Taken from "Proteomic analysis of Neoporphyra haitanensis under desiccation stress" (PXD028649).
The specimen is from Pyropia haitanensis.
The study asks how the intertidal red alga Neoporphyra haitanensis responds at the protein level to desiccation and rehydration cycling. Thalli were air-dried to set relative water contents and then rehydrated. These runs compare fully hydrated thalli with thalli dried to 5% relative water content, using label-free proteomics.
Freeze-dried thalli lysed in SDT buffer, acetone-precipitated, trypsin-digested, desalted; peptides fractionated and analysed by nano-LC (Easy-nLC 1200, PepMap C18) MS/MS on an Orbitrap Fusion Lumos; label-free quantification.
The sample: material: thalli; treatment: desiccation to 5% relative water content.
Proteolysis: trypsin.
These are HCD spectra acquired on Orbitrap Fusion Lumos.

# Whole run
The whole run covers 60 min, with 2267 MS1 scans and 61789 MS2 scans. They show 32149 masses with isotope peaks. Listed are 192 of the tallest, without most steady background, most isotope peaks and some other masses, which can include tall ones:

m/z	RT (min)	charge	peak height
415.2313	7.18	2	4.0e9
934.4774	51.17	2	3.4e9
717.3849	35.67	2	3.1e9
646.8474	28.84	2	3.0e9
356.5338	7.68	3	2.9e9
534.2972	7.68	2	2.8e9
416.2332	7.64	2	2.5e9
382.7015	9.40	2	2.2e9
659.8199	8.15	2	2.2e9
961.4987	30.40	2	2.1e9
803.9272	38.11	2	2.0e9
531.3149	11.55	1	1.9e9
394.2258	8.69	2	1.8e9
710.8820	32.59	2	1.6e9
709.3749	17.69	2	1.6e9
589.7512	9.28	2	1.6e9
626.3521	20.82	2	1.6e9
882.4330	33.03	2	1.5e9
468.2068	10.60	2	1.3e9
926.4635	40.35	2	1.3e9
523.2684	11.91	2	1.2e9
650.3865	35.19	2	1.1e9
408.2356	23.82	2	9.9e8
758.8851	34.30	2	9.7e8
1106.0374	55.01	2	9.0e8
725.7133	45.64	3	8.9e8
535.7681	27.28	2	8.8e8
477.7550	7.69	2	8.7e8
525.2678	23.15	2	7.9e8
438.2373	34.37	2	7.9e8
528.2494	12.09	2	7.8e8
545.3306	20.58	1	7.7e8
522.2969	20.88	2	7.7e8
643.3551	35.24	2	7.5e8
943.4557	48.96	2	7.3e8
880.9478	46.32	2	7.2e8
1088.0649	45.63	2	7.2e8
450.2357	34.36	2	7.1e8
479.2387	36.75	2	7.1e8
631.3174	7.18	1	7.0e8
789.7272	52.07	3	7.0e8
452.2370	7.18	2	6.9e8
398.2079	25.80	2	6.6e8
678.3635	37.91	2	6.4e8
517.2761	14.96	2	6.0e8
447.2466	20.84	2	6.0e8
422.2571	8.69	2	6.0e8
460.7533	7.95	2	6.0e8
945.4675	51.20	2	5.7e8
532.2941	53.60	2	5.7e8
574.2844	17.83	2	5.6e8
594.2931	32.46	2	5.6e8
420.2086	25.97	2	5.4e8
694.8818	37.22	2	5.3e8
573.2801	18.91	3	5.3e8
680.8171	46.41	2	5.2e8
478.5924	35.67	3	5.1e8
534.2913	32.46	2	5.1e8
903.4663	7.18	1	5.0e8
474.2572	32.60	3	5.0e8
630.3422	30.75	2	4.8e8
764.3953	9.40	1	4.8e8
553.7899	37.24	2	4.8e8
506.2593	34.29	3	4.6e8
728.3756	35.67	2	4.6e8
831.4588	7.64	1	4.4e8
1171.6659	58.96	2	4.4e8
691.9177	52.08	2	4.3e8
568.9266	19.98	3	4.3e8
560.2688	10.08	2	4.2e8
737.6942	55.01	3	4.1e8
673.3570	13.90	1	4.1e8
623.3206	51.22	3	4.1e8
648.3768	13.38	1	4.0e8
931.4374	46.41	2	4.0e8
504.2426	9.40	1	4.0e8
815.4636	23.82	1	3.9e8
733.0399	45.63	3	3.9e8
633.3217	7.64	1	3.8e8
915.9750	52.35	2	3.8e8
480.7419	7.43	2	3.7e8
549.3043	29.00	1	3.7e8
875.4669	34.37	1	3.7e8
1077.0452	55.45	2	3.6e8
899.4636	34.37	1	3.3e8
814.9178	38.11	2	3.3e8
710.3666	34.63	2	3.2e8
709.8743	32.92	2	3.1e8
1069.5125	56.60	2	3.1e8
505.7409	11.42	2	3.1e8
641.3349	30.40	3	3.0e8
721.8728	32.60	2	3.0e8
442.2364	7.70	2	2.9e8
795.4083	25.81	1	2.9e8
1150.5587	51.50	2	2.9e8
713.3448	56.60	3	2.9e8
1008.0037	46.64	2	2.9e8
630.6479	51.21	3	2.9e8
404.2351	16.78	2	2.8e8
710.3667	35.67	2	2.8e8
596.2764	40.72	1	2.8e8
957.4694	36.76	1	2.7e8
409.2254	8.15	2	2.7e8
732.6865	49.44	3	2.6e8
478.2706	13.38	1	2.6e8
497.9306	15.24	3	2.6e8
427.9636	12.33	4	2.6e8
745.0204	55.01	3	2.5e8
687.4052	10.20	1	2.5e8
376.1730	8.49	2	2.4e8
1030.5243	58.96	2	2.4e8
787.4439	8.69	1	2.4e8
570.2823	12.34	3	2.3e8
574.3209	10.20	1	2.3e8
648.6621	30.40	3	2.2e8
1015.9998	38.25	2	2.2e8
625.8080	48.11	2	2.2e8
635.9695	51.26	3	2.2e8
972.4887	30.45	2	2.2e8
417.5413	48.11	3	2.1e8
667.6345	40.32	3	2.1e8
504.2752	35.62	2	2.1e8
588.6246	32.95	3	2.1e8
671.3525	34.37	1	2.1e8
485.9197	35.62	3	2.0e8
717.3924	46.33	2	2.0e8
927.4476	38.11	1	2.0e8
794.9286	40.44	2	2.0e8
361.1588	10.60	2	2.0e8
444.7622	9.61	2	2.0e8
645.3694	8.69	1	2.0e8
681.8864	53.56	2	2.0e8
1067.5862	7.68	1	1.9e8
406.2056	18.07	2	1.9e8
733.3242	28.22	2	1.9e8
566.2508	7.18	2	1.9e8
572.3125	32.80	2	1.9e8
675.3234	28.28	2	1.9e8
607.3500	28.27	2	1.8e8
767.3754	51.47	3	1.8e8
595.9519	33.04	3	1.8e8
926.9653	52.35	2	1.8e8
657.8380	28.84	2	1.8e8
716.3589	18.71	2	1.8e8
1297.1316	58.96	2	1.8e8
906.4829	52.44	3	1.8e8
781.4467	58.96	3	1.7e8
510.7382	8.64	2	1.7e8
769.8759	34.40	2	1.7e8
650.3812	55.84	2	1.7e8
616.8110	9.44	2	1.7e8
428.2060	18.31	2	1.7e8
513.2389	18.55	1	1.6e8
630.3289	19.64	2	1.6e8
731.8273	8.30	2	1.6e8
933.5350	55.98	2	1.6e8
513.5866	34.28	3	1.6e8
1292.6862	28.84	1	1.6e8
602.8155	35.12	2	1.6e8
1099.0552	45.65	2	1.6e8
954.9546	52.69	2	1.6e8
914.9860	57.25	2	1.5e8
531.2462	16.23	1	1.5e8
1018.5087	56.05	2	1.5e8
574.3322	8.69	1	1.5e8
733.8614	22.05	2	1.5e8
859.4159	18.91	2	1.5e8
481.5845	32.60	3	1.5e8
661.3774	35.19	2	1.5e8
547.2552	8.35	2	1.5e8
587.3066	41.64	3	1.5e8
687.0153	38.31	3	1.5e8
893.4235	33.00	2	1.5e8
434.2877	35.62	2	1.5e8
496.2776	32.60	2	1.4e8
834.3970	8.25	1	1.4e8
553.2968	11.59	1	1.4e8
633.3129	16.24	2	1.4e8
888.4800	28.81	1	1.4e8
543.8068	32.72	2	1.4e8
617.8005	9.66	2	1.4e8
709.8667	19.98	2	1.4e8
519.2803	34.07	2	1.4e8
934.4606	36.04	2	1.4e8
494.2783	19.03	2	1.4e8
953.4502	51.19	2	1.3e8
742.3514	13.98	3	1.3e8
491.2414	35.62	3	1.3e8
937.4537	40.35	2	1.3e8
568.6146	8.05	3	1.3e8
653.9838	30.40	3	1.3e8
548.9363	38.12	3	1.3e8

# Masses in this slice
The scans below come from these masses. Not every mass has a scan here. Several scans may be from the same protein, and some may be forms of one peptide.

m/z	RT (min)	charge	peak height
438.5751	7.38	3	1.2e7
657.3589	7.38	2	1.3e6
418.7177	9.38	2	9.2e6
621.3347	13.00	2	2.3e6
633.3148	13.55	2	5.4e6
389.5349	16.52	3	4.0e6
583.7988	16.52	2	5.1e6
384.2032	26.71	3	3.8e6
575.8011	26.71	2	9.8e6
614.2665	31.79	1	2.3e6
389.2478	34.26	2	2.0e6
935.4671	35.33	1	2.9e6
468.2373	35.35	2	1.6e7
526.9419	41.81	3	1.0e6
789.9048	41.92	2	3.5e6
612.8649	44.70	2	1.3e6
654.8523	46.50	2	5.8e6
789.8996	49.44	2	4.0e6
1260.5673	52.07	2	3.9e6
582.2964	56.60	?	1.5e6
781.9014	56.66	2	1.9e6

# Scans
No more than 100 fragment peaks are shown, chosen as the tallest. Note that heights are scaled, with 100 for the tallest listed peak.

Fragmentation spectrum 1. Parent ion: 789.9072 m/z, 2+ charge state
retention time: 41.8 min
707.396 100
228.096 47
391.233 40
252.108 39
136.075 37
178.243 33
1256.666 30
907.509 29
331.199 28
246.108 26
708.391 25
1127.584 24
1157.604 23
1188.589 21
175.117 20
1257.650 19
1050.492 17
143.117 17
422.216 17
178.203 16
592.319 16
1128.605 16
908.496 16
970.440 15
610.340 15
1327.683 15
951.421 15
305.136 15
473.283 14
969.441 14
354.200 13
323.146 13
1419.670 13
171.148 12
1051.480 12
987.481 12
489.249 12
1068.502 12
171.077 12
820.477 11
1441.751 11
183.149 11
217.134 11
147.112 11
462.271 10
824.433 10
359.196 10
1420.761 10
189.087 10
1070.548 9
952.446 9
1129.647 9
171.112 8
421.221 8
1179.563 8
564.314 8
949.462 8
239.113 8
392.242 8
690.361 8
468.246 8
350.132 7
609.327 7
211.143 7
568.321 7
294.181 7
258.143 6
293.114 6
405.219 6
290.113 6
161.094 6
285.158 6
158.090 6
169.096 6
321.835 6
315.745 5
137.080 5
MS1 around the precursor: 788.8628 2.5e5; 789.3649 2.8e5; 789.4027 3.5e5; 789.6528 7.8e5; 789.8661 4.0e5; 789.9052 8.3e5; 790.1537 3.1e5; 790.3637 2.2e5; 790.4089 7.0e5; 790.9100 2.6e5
Ranked matches:
* HNAVGIYSQFAPFK, secure
Labelled peaks: y1 = 147.112; y2 = 294.181; y3 = 391.233; y4 = 462.271; y5 = 609.327; y7 = 824.433; y8 = 987.481; y10 = 1157.604; y11 = 1256.666; y12 = 1327.683; y13 = 1441.751; b2 = 252.108; b3 = 323.146; b4 = 422.216; b6 = 592.319; b11 = 1188.589; b3-H2O = 305.136; b9-H2O = 952.446; Y immonium = 136.075; Y immonium iso1 = 137.080
Looks chimeric with: TSGIVVDSGDGVTHTVPIYEGYSLPHAVQR, 4+, precursor 789.40. Ions: y1 = 175.117; b2 = 189.087; b3 = 246.108; y4 = 473.283; y5 = 610.340; y6 = 707.396; y7 = 820.477; y8 = 907.509

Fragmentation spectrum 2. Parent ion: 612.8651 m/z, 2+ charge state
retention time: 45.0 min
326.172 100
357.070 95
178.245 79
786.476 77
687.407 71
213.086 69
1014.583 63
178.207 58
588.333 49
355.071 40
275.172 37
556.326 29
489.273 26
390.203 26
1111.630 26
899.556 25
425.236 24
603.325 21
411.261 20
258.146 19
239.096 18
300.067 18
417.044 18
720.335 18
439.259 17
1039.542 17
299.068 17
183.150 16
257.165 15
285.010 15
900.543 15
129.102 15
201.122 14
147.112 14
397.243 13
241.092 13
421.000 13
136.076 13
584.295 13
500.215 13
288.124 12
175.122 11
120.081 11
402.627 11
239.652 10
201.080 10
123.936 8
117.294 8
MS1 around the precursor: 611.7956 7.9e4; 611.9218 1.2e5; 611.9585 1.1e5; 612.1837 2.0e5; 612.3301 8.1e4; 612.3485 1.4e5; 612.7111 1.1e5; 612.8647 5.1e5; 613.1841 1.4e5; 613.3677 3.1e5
Ranked matches:
* LPDIVVVVDQK, secure
Labelled peaks: y1 = 147.112; y2 = 275.172; y3 = 390.203; y4 = 489.273; y5 = 588.333; y6 = 687.407; y7 = 786.476; y8 = 899.556; y9 = 1014.583; y10 = 1111.630; y10 2+ = 556.326; b3 = 326.172; b4 = 439.259; y1-H2O = 129.102; y2-NH3 = 258.146; a2 = 183.150; a4 = 411.261; internal-PD = 213.086

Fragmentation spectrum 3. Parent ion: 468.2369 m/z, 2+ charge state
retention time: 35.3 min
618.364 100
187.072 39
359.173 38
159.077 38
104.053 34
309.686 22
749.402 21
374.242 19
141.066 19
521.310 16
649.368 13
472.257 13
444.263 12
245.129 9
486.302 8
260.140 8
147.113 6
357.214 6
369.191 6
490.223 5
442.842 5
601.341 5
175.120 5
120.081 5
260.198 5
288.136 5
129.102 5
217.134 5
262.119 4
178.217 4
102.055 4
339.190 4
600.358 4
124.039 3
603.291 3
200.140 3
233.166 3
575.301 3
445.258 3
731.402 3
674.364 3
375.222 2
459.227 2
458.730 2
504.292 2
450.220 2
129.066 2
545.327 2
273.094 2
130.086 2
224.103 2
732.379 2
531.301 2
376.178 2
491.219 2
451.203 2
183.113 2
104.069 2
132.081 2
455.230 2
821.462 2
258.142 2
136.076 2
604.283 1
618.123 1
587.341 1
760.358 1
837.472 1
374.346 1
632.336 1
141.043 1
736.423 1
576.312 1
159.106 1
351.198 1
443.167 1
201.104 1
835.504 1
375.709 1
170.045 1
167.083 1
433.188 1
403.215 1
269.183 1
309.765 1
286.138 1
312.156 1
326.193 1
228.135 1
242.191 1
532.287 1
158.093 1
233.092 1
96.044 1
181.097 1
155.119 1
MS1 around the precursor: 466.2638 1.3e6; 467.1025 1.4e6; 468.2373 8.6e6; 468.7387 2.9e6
Ranked matches:
* GEMPFNLK, secure
Labelled peaks: y1 = 147.113; y2 = 260.198; y3 = 374.242; y4 = 521.310; y5 = 618.364; y5 2+ = 309.686; y6 = 749.402; b2 = 187.072; y1-H2O = 129.102; y1-NH3 = 130.086; y3-NH3 = 357.214; y5-NH3 = 601.341; y6-NH3 = 732.379; a2 = 159.077; internal-NL-CO = 200.140; internal-PF-CO = 217.134; internal-NL = 228.135; internal-PF = 245.129; internal-FN = 262.119; internal-PFN = 359.173; internal-PFNL = 472.257; E immonium = 102.055; M immonium = 104.053; F immonium = 120.081

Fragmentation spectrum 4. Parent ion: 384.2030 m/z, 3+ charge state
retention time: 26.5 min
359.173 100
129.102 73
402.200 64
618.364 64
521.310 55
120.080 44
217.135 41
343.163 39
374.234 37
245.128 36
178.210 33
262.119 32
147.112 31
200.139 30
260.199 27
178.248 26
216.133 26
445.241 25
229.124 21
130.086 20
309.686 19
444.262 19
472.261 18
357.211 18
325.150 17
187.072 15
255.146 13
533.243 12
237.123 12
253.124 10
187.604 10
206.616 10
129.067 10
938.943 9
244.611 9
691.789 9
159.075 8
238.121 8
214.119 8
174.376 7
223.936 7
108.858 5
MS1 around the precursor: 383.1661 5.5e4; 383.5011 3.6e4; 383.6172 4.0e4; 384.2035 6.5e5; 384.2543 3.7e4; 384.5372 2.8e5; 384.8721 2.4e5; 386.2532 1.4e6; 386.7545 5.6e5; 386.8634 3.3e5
Relative to scan 3, this peptide measures about 215.13 Da heavier. The peaks in common include scan 3's y1, y2, y3, y4, y5 and y5 2+. Moved by the same mass: that scan's b2 to 402.200 (b4 here).
Ranked matches:
* SKGEMPFNLK, secure
Labelled peaks: y1 = 147.112; y2 = 260.199; y3 = 374.234; y4 = 521.310; y5 = 618.364; y5 2+ = 309.686; b2 = 216.133; b4 = 402.200; b5 = 533.243; y1-H2O = 129.102; y1-NH3 = 130.086; y3-NH3 = 357.211; b3-H2O = 255.146; internal-PFN = 359.173; internal-PFNL = 472.261; F immonium = 120.080

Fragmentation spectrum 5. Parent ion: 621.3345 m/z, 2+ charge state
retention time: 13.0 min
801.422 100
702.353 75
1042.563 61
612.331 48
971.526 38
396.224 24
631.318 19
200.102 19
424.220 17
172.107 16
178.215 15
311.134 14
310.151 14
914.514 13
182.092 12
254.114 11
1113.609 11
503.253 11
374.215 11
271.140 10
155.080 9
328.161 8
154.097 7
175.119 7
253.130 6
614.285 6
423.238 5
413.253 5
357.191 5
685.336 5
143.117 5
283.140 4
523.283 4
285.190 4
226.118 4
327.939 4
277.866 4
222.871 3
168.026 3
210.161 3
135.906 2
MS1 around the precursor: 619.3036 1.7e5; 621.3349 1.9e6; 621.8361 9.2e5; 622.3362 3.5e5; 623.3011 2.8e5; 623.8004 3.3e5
Ranked matches:
* QAAGIVAQEAQR, secure
Labelled peaks: y1 = 175.119; y3 = 374.215; y4 = 503.253; y5 = 631.318; y6 = 702.353; y7 = 801.422; y8 = 914.514; y9 = 971.526; y10 = 1042.563; y11 = 1113.609; b2 = 200.102; b3 = 271.140; b4 = 328.161; y3-NH3 = 357.191; y5-NH3 = 614.285; y6-NH3 = 685.336; b2-H2O = 182.092; b3-H2O = 253.130; b3-NH3 = 254.114; b4-H2O = 310.151; b4-NH3 = 311.134; b5-H2O = 423.238; b5-NH3 = 424.220; b6-NH3 = 523.283; a2 = 172.107; precursor-H2O 2+ = 612.331

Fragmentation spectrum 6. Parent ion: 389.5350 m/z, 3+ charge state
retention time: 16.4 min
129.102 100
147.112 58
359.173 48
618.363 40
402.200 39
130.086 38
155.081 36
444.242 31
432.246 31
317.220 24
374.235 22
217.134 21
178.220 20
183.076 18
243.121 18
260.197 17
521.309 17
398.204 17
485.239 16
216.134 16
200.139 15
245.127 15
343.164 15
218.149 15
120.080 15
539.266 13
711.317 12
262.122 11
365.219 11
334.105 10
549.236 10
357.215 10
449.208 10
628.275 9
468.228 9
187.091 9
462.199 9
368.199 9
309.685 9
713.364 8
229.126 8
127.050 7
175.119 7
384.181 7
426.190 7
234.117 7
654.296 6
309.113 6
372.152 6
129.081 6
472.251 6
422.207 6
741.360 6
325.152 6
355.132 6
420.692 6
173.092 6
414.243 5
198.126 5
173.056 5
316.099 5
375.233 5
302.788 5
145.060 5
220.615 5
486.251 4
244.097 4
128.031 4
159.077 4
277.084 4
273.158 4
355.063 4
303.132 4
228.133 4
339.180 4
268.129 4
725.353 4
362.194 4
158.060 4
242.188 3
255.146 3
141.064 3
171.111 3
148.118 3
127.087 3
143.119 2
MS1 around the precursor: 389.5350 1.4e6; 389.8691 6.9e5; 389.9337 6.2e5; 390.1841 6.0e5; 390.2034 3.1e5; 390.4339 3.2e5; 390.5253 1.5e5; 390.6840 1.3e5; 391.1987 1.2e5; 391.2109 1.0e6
Compared with scan 4, this peptide measures about 16.00 Da heavier. Recurring here: that scan's b2, b4, y1, y2, y3, y4, y5 and y5 2+. Moved by the same mass: that scan's b5 to 549.236.
Ranked matches:
* SKGEM(ox)PFNLK, secure
Labelled peaks: y1 = 147.112; y2 = 260.197; y3 = 374.235; y4 = 521.309; y5 = 618.363; y5 2+ = 309.685; b2 = 216.134; b3 = 273.158; b4 = 402.200; b5 = 549.236; y1-H2O = 129.102; y1-NH3 = 130.086; y2-H2O = 242.188; y3-NH3 = 357.215; b2-H2O = 198.126; b3-H2O = 255.146; b4-H2O = 384.181; b5-CH4SO = 485.239; b6-H2O = 628.275; precursor-CH4SO 3+ = 368.199; internal-GEM(ox)-H2O = 316.099; internal-GEM(ox) = 334.105; internal-PFN = 359.173; F immonium = 120.080; y1 iso1 = 148.118

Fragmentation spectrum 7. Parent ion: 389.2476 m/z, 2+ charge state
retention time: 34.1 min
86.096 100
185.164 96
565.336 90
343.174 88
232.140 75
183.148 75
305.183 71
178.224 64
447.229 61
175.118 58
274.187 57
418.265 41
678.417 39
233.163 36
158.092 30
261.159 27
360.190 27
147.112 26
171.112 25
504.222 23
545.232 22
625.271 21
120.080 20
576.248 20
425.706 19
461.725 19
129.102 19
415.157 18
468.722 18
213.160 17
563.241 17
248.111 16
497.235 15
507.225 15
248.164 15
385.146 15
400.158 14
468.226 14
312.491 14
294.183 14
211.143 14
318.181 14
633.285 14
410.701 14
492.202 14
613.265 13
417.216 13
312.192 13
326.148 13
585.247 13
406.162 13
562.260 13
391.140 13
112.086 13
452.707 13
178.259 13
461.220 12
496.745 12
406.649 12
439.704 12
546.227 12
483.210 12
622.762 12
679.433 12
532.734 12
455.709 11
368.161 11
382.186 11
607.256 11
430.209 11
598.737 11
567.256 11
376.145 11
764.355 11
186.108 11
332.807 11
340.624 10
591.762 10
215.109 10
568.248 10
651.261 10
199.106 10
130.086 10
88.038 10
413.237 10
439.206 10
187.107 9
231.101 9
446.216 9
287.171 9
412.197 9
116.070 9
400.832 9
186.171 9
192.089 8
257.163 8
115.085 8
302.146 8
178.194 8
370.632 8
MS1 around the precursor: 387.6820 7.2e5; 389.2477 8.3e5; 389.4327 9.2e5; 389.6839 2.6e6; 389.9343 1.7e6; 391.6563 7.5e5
Ranked matches:
* VLFLGTK, secure
Labelled peaks: y1 = 147.112; y2 = 248.164; y3 = 305.183; y4 = 418.265; y5 = 565.336; y6 = 678.417; b2 = 213.160; y1-H2O = 129.102; y1-NH3 = 130.086; y3-H2O = 287.171; a2 = 185.164; internal-FLG = 318.181; L/I immonium = 86.096; F immonium = 120.080

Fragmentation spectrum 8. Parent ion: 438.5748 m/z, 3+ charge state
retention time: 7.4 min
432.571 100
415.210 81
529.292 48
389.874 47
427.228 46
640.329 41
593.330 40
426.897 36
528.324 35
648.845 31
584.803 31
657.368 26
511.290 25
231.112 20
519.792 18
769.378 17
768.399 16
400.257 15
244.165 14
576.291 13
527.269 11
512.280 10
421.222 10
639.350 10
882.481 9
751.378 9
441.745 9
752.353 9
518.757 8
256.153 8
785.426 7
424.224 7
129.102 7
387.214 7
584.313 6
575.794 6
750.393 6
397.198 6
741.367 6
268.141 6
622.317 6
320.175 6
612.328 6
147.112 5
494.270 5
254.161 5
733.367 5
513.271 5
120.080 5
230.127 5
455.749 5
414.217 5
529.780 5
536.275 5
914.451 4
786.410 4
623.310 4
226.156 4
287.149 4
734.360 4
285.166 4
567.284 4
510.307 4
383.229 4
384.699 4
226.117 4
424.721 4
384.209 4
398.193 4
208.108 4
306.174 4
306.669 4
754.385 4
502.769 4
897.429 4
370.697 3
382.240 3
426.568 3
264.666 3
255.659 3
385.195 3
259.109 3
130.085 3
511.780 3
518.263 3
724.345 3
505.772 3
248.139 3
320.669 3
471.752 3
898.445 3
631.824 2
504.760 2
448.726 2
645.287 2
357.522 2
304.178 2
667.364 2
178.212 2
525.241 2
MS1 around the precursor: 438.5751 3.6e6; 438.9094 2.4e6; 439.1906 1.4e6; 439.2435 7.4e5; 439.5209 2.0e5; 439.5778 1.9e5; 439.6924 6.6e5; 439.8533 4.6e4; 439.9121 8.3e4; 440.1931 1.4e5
Ranked matches:
* QFRPQEQRPK, secure
Labelled peaks: y1 = 147.112; y2 = 244.165; y4 = 528.324; y4 2+ = 264.666; y5 = 657.368; y6 = 785.426; y7 = 882.481; y7 2+ = 441.745; y8 2+ = 519.792; y9 2+ = 593.330; b4 = 529.292; b7 = 914.451; b9 2+ = 584.313; y1-H2O = 129.102; y1-NH3 = 130.085; y2-H2O = 226.156; y4-NH3 = 511.290; y4-NH3 2+ = 256.153; y5-H2O = 639.350; y6-NH3 = 768.399; y6-H2O 2+ = 384.209; b2-NH3 = 259.109; b3-H2O = 414.217; b3-NH3 = 415.210; b3-NH3 2+ = 208.108; b5-NH3 = 640.329; b5-H2O 2+ = 320.175; b5-NH3 2+ = 320.669; b6-NH3 = 769.378; b6-H2O 2+ = 384.699; b7-NH3 = 897.429; b7-H2O 2+ = 448.726; b8-NH3 2+ = 527.269; b9-NH3 2+ = 575.794; a2 = 248.139; precursor-H2O 3+ = 432.571; internal-PQ = 226.117; internal-RP = 254.161; internal-QR = 285.166; internal-FR = 304.178; F immonium = 120.080

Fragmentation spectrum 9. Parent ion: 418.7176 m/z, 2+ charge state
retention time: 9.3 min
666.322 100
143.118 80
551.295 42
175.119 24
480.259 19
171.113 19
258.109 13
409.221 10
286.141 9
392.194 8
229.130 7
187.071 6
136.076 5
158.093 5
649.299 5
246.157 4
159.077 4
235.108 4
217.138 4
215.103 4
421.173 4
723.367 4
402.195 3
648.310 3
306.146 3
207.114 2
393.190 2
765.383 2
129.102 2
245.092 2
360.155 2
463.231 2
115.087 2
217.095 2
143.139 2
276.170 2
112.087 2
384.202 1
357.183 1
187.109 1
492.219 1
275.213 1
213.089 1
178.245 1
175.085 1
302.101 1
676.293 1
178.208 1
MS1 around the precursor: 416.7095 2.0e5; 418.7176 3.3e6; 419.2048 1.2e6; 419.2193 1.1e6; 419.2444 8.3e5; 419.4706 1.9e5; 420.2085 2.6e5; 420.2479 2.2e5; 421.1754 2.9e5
Ranked matches:
* AVDAAYAR, secure
Labelled peaks: y1 = 175.119; y2 = 246.157; y3 = 409.221; y4 = 480.259; y5 = 551.295; y6 = 666.322; b2 = 171.113; b3 = 286.141; y1-NH3 = 158.093; y2-NH3 = 229.130; y3-NH3 = 392.194; y4-NH3 = 463.231; y6-H2O = 648.310; y6-NH3 = 649.299; a2 = 143.118; internal-DA-CO = 159.077; internal-DA = 187.071; internal-VD-CO = 187.109; internal-AY-CO = 207.114; internal-VD = 215.103; internal-AY = 235.108; internal-DAA = 258.109; internal-AAY = 306.146; internal-DAAY = 421.173; R-NH3 immonium = 112.087; Y immonium = 136.076

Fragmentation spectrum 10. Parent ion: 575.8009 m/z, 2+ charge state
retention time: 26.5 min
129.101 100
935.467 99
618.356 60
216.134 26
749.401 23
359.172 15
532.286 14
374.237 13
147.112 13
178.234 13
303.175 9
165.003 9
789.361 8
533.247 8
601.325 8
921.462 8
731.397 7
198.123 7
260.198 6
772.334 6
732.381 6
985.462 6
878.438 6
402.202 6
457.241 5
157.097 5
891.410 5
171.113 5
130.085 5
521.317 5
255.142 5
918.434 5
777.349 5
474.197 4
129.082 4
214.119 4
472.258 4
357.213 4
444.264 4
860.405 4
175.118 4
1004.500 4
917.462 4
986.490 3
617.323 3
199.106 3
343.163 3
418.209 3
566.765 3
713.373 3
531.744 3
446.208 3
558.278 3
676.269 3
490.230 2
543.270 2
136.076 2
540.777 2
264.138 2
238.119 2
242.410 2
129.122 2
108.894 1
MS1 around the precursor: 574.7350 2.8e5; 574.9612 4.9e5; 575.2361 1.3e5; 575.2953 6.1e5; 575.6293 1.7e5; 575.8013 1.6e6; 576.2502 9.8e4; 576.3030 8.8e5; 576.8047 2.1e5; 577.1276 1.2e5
The same neutral mass as scan 4, in a different charge state and at about the same time. Shared peaks include that scan's b2, b4, b5, y1, y2, y3, y4 and y5.
Ranked matches:
* SKGEMPFNLK, secure
Labelled peaks: y1 = 147.112; y2 = 260.198; y3 = 374.237; y4 = 521.317; y5 = 618.356; y6 = 749.401; y7 = 878.438; y8 = 935.467; y9 2+ = 532.286; b2 = 216.134; b4 = 402.202; b5 = 533.247; b7 = 777.349; b8 = 891.410; b8 2+ = 446.208; b9 = 1004.500; y1-H2O = 129.101; y1-NH3 = 130.085; y3-NH3 = 357.213; y5-NH3 = 601.325; y6-NH3 = 732.381; y8-H2O = 917.462; y8-NH3 = 918.434; b2-H2O = 198.123; b2-NH3 = 199.106; b3-H2O = 255.142; b9-H2O = 986.490; internal-PFN = 359.172; internal-PFNL = 472.258

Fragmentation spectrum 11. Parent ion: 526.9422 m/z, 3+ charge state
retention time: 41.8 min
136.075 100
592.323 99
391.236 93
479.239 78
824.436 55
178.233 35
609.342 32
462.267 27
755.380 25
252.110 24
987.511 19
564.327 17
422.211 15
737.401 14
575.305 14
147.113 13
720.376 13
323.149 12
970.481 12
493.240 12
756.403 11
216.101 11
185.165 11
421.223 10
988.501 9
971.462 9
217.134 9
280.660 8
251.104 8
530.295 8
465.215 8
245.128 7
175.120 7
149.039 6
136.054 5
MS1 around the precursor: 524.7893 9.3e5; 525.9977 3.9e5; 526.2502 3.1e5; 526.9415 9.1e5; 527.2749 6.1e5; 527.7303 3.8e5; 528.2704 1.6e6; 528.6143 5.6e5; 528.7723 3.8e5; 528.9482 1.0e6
The same neutral mass as scan 1, in a different charge state and at about the same time. Shared peaks include that scan's b3, b4, b6, y1, y3, y4, y5 and y7.
Ranked matches:
* HNAVGIYSQFAPFK, secure
Labelled peaks: y1 = 147.113; y3 = 391.236; y4 = 462.267; y5 = 609.342; y6 = 737.401; y7 = 824.436; y8 = 987.511; b2 = 252.110; b3 = 323.149; b4 = 422.211; b5 = 479.239; b6 = 592.323; b7 = 755.380; b9 = 970.481; y6-NH3 = 720.376; b6-NH3 = 575.305; a6 = 564.327; internal-SQ = 216.101; internal-PF-CO = 217.134; internal-PF = 245.128; internal-YS = 251.104; Y immonium = 136.075

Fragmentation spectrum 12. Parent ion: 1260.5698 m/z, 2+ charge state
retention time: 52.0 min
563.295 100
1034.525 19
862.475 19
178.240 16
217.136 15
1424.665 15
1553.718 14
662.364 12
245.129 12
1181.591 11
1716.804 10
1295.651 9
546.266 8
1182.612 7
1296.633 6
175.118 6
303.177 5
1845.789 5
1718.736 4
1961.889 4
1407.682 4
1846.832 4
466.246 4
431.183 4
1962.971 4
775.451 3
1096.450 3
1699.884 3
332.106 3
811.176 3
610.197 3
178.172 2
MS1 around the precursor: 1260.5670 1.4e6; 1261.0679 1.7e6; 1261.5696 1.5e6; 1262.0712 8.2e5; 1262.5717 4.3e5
Ranked matches:
* MLLDSDEYEENFGDSIVPYQR, secure
Labelled peaks: y1 = 175.118; y2 = 303.177; y3 = 466.246; y4 = 563.295; y5 = 662.364; y6 = 775.451; y7 = 862.475; y9 = 1034.525; y10 = 1181.591; y11 = 1295.651; y12 = 1424.665; y13 = 1553.718; y14 = 1716.804; b2 = 245.129; b9 = 1096.450; y4-NH3 = 546.266; a2 = 217.136; internal-SDE = 332.106

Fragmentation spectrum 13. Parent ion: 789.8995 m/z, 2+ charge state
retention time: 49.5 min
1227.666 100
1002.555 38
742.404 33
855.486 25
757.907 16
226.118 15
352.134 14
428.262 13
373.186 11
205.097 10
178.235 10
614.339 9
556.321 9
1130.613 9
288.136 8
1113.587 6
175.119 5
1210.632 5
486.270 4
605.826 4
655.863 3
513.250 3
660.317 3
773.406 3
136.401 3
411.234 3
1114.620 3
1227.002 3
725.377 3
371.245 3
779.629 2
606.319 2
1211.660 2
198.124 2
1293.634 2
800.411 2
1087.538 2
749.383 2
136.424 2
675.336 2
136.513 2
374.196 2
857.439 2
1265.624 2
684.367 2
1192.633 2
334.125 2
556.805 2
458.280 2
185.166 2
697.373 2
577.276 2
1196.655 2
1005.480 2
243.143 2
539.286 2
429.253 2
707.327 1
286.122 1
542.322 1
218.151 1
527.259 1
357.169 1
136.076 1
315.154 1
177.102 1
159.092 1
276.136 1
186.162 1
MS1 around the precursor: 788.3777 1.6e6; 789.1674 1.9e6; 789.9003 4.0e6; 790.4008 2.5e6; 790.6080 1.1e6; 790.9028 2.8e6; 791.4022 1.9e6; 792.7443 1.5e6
Ranked matches:
* FGM(ox)PQFIWQGPVR, secure
Labelled peaks: y1 = 175.119; y3 = 371.245; y4 = 428.262; y5 = 556.321; y6 = 742.404; y7 = 855.486; y8 = 1002.555; y9 = 1130.613; y10 = 1227.666; y10 2+ = 614.339; b2 = 205.097; b3 = 352.134; y4-NH3 = 411.234; y6-NH3 = 725.377; y9-NH3 = 1113.587; y10-NH3 = 1210.632; y10-NH3 2+ = 605.826; b3-CH4SO = 288.136; b3-H2O = 334.125; b5-CH4SO = 513.250; b6-CH4SO = 660.317; b9-CH4SO = 1087.538; a2 = 177.102; internal-PQ-CO = 198.124; internal-PQ = 226.118; internal-QF = 276.136; internal-PQF = 373.186; internal-PQFI = 486.270; internal-PQFIWQ = 800.411; W immonium = 159.092

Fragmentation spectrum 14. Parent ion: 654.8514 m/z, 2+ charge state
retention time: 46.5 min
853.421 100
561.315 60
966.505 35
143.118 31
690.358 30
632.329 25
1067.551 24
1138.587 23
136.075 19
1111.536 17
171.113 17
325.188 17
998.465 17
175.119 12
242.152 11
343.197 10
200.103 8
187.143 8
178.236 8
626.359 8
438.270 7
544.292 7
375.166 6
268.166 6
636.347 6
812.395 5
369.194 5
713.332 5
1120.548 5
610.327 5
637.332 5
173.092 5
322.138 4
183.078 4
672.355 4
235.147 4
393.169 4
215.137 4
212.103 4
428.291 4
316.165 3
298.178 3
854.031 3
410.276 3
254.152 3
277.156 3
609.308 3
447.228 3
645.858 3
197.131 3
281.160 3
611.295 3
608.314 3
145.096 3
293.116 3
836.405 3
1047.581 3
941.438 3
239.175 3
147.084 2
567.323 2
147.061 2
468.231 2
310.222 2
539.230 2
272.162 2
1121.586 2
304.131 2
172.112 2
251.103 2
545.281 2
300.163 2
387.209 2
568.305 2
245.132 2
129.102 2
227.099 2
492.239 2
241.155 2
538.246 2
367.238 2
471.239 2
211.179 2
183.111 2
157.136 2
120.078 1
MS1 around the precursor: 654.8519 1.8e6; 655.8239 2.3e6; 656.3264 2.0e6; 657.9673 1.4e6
Ranked matches:
* GIATLYEPFAGR(me), uncertain
Labelled peaks: y5 = 561.315; y6 = 690.358; y7 = 853.421; y8 = 966.505; y9 = 1067.551; y10 = 1138.587; b2 = 171.113; b3 = 242.152; b4 = 343.197; y3-NH3 = 300.163; y5-NH3 = 544.292; b4-H2O = 325.188; b5-H2O = 438.270; a2 = 143.118; internal-AT-CO = 145.096; internal-AT = 173.092; internal-TL-CO = 187.143; internal-TL-H2O = 197.131; internal-TL = 215.137; internal-LY = 277.156; internal-PFA = 316.165; F immonium = 120.078; Y immonium = 136.075

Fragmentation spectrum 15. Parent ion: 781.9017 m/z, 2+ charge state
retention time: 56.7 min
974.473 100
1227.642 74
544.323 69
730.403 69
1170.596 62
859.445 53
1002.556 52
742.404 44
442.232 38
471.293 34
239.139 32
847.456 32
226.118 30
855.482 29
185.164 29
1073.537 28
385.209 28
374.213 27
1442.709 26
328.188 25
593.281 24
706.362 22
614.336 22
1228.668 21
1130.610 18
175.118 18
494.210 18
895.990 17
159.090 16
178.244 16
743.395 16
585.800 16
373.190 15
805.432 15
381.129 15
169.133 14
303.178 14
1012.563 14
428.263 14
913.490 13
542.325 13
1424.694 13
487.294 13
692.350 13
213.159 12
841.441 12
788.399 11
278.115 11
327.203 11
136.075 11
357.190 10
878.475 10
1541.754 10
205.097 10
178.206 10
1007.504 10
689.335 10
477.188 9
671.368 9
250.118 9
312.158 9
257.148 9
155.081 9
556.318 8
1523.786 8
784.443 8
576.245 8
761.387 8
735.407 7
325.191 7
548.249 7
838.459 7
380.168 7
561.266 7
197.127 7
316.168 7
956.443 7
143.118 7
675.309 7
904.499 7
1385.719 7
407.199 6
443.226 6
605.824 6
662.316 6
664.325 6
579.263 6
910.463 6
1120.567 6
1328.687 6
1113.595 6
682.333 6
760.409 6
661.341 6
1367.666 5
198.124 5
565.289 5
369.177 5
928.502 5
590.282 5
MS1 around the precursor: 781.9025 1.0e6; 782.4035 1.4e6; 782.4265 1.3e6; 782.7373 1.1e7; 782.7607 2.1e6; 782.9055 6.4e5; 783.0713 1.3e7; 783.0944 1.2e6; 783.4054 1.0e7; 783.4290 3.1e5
Against scan 13, the neutral mass is about 16.00 Da lighter. Shared peaks include that scan's y4, y5, y6, y7, y8, y9, y10 and y10 2+.
Ranked matches:
* FGMPQFIWQGPVR, secure
Labelled peaks: y1 = 175.118; y4 = 428.263; y5 = 556.318; y6 = 742.404; y7 = 855.482; y8 = 1002.556; y9 = 1130.610; y10 = 1227.642; y10 2+ = 614.336; b2 = 205.097; y7-NH3 = 838.459; y9-NH3 = 1113.595; y10-NH3 2+ = 605.824; W immonium = 159.090

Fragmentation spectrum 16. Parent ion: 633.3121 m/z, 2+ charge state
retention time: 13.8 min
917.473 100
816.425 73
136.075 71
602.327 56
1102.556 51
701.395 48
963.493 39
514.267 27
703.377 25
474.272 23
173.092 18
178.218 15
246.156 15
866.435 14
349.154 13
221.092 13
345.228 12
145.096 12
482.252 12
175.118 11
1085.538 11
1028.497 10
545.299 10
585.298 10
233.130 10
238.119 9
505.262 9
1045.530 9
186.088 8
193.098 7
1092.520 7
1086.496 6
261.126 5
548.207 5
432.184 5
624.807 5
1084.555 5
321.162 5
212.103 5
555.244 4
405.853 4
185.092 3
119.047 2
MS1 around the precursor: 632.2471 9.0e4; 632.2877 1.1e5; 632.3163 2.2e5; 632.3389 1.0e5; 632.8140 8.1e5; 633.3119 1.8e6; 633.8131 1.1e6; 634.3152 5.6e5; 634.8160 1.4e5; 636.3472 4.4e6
Ranked matches:
* YGQTDVQEVAR, secure
Labelled peaks: y1 = 175.118; y2 = 246.156; y3 = 345.228; y4 = 474.272; y5 = 602.327; y6 = 701.395; y7 = 816.425; y8 = 917.473; y9 = 1045.530; y10 = 1102.556; b2 = 221.092; b3 = 349.154; y5-NH3 = 585.298; y9-NH3 = 1028.497; y9-H2O 2+ = 514.267; y10-H2O = 1084.555; y10-NH3 = 1085.538; b4-H2O = 432.184; b5-NH3 = 548.207; a2 = 193.098; a3 = 321.162; precursor-NH3 2+ = 624.807; internal-GQ = 186.088; Y immonium = 136.075

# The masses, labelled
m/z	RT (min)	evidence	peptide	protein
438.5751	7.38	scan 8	QFRPQEQRPK	cpcG
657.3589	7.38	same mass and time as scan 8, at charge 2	QFRPQEQRPK	cpcG
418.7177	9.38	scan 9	AVDAAYAR	Uncharacterized protein (A0ACC3C8S1)
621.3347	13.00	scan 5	QAAGIVAQEAQR	rps2
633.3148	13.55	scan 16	YGQTDVQEVAR	rps2
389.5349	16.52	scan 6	SKGEM(ox)PFNLK	cpcG
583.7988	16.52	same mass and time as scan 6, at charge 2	SKGEM(ox)PFNLK	cpcG
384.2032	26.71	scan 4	SKGEMPFNLK	cpcG
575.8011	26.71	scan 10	SKGEMPFNLK	cpcG
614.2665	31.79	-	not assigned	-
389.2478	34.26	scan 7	VLFLGTK	rps2
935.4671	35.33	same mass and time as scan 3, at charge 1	GEMPFNLK	cpcG
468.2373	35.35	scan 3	GEMPFNLK	cpcG
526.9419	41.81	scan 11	HNAVGIYSQFAPFK	Uncharacterized protein (A0ACC3C8S1)
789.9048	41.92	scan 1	HNAVGIYSQFAPFK	Uncharacterized protein (A0ACC3C8S1)
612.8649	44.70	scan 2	LPDIVVVVDQK	rps2
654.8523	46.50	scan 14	GIATLYEPFAGR(me) (only a guess)	Uncharacterized protein (A0ACC3C8S1), if the peptide is right
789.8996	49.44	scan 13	FGM(ox)PQFIWQGPVR	cpcG
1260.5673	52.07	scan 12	MLLDSDEYEENFGDSIVPYQR	cpcG
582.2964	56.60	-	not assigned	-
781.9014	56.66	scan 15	FGMPQFIWQGPVR	cpcG

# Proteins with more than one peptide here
- Scans 1, 9 and 11: 2 peptides of Uncharacterized protein (I4F81_009202, A0ACC3C8S1, Pyropia yezoensis). These scans cover residues 194-207 and 218-225 of its 560 residues. Scan 14 may belong here too.
- Scans 2, 5, 7 and 16: 4 peptides of Small ribosomal subunit protein uS2c (rps2, M9PRR0, Pyropia haitanensis). These scans cover residues 67-73, 75-86, 157-167 and 226-236 of its 242 residues.
- Scans 3, 4, 6, 8, 10, 12, 13 and 15: 5 peptides of Phycobilisome rod-core linker polypeptide cpcG (cpcG, Q1XDC2, Pyropia yezoensis). These scans cover residues 143-163, 171-180 and 192-214 of its 232 residues.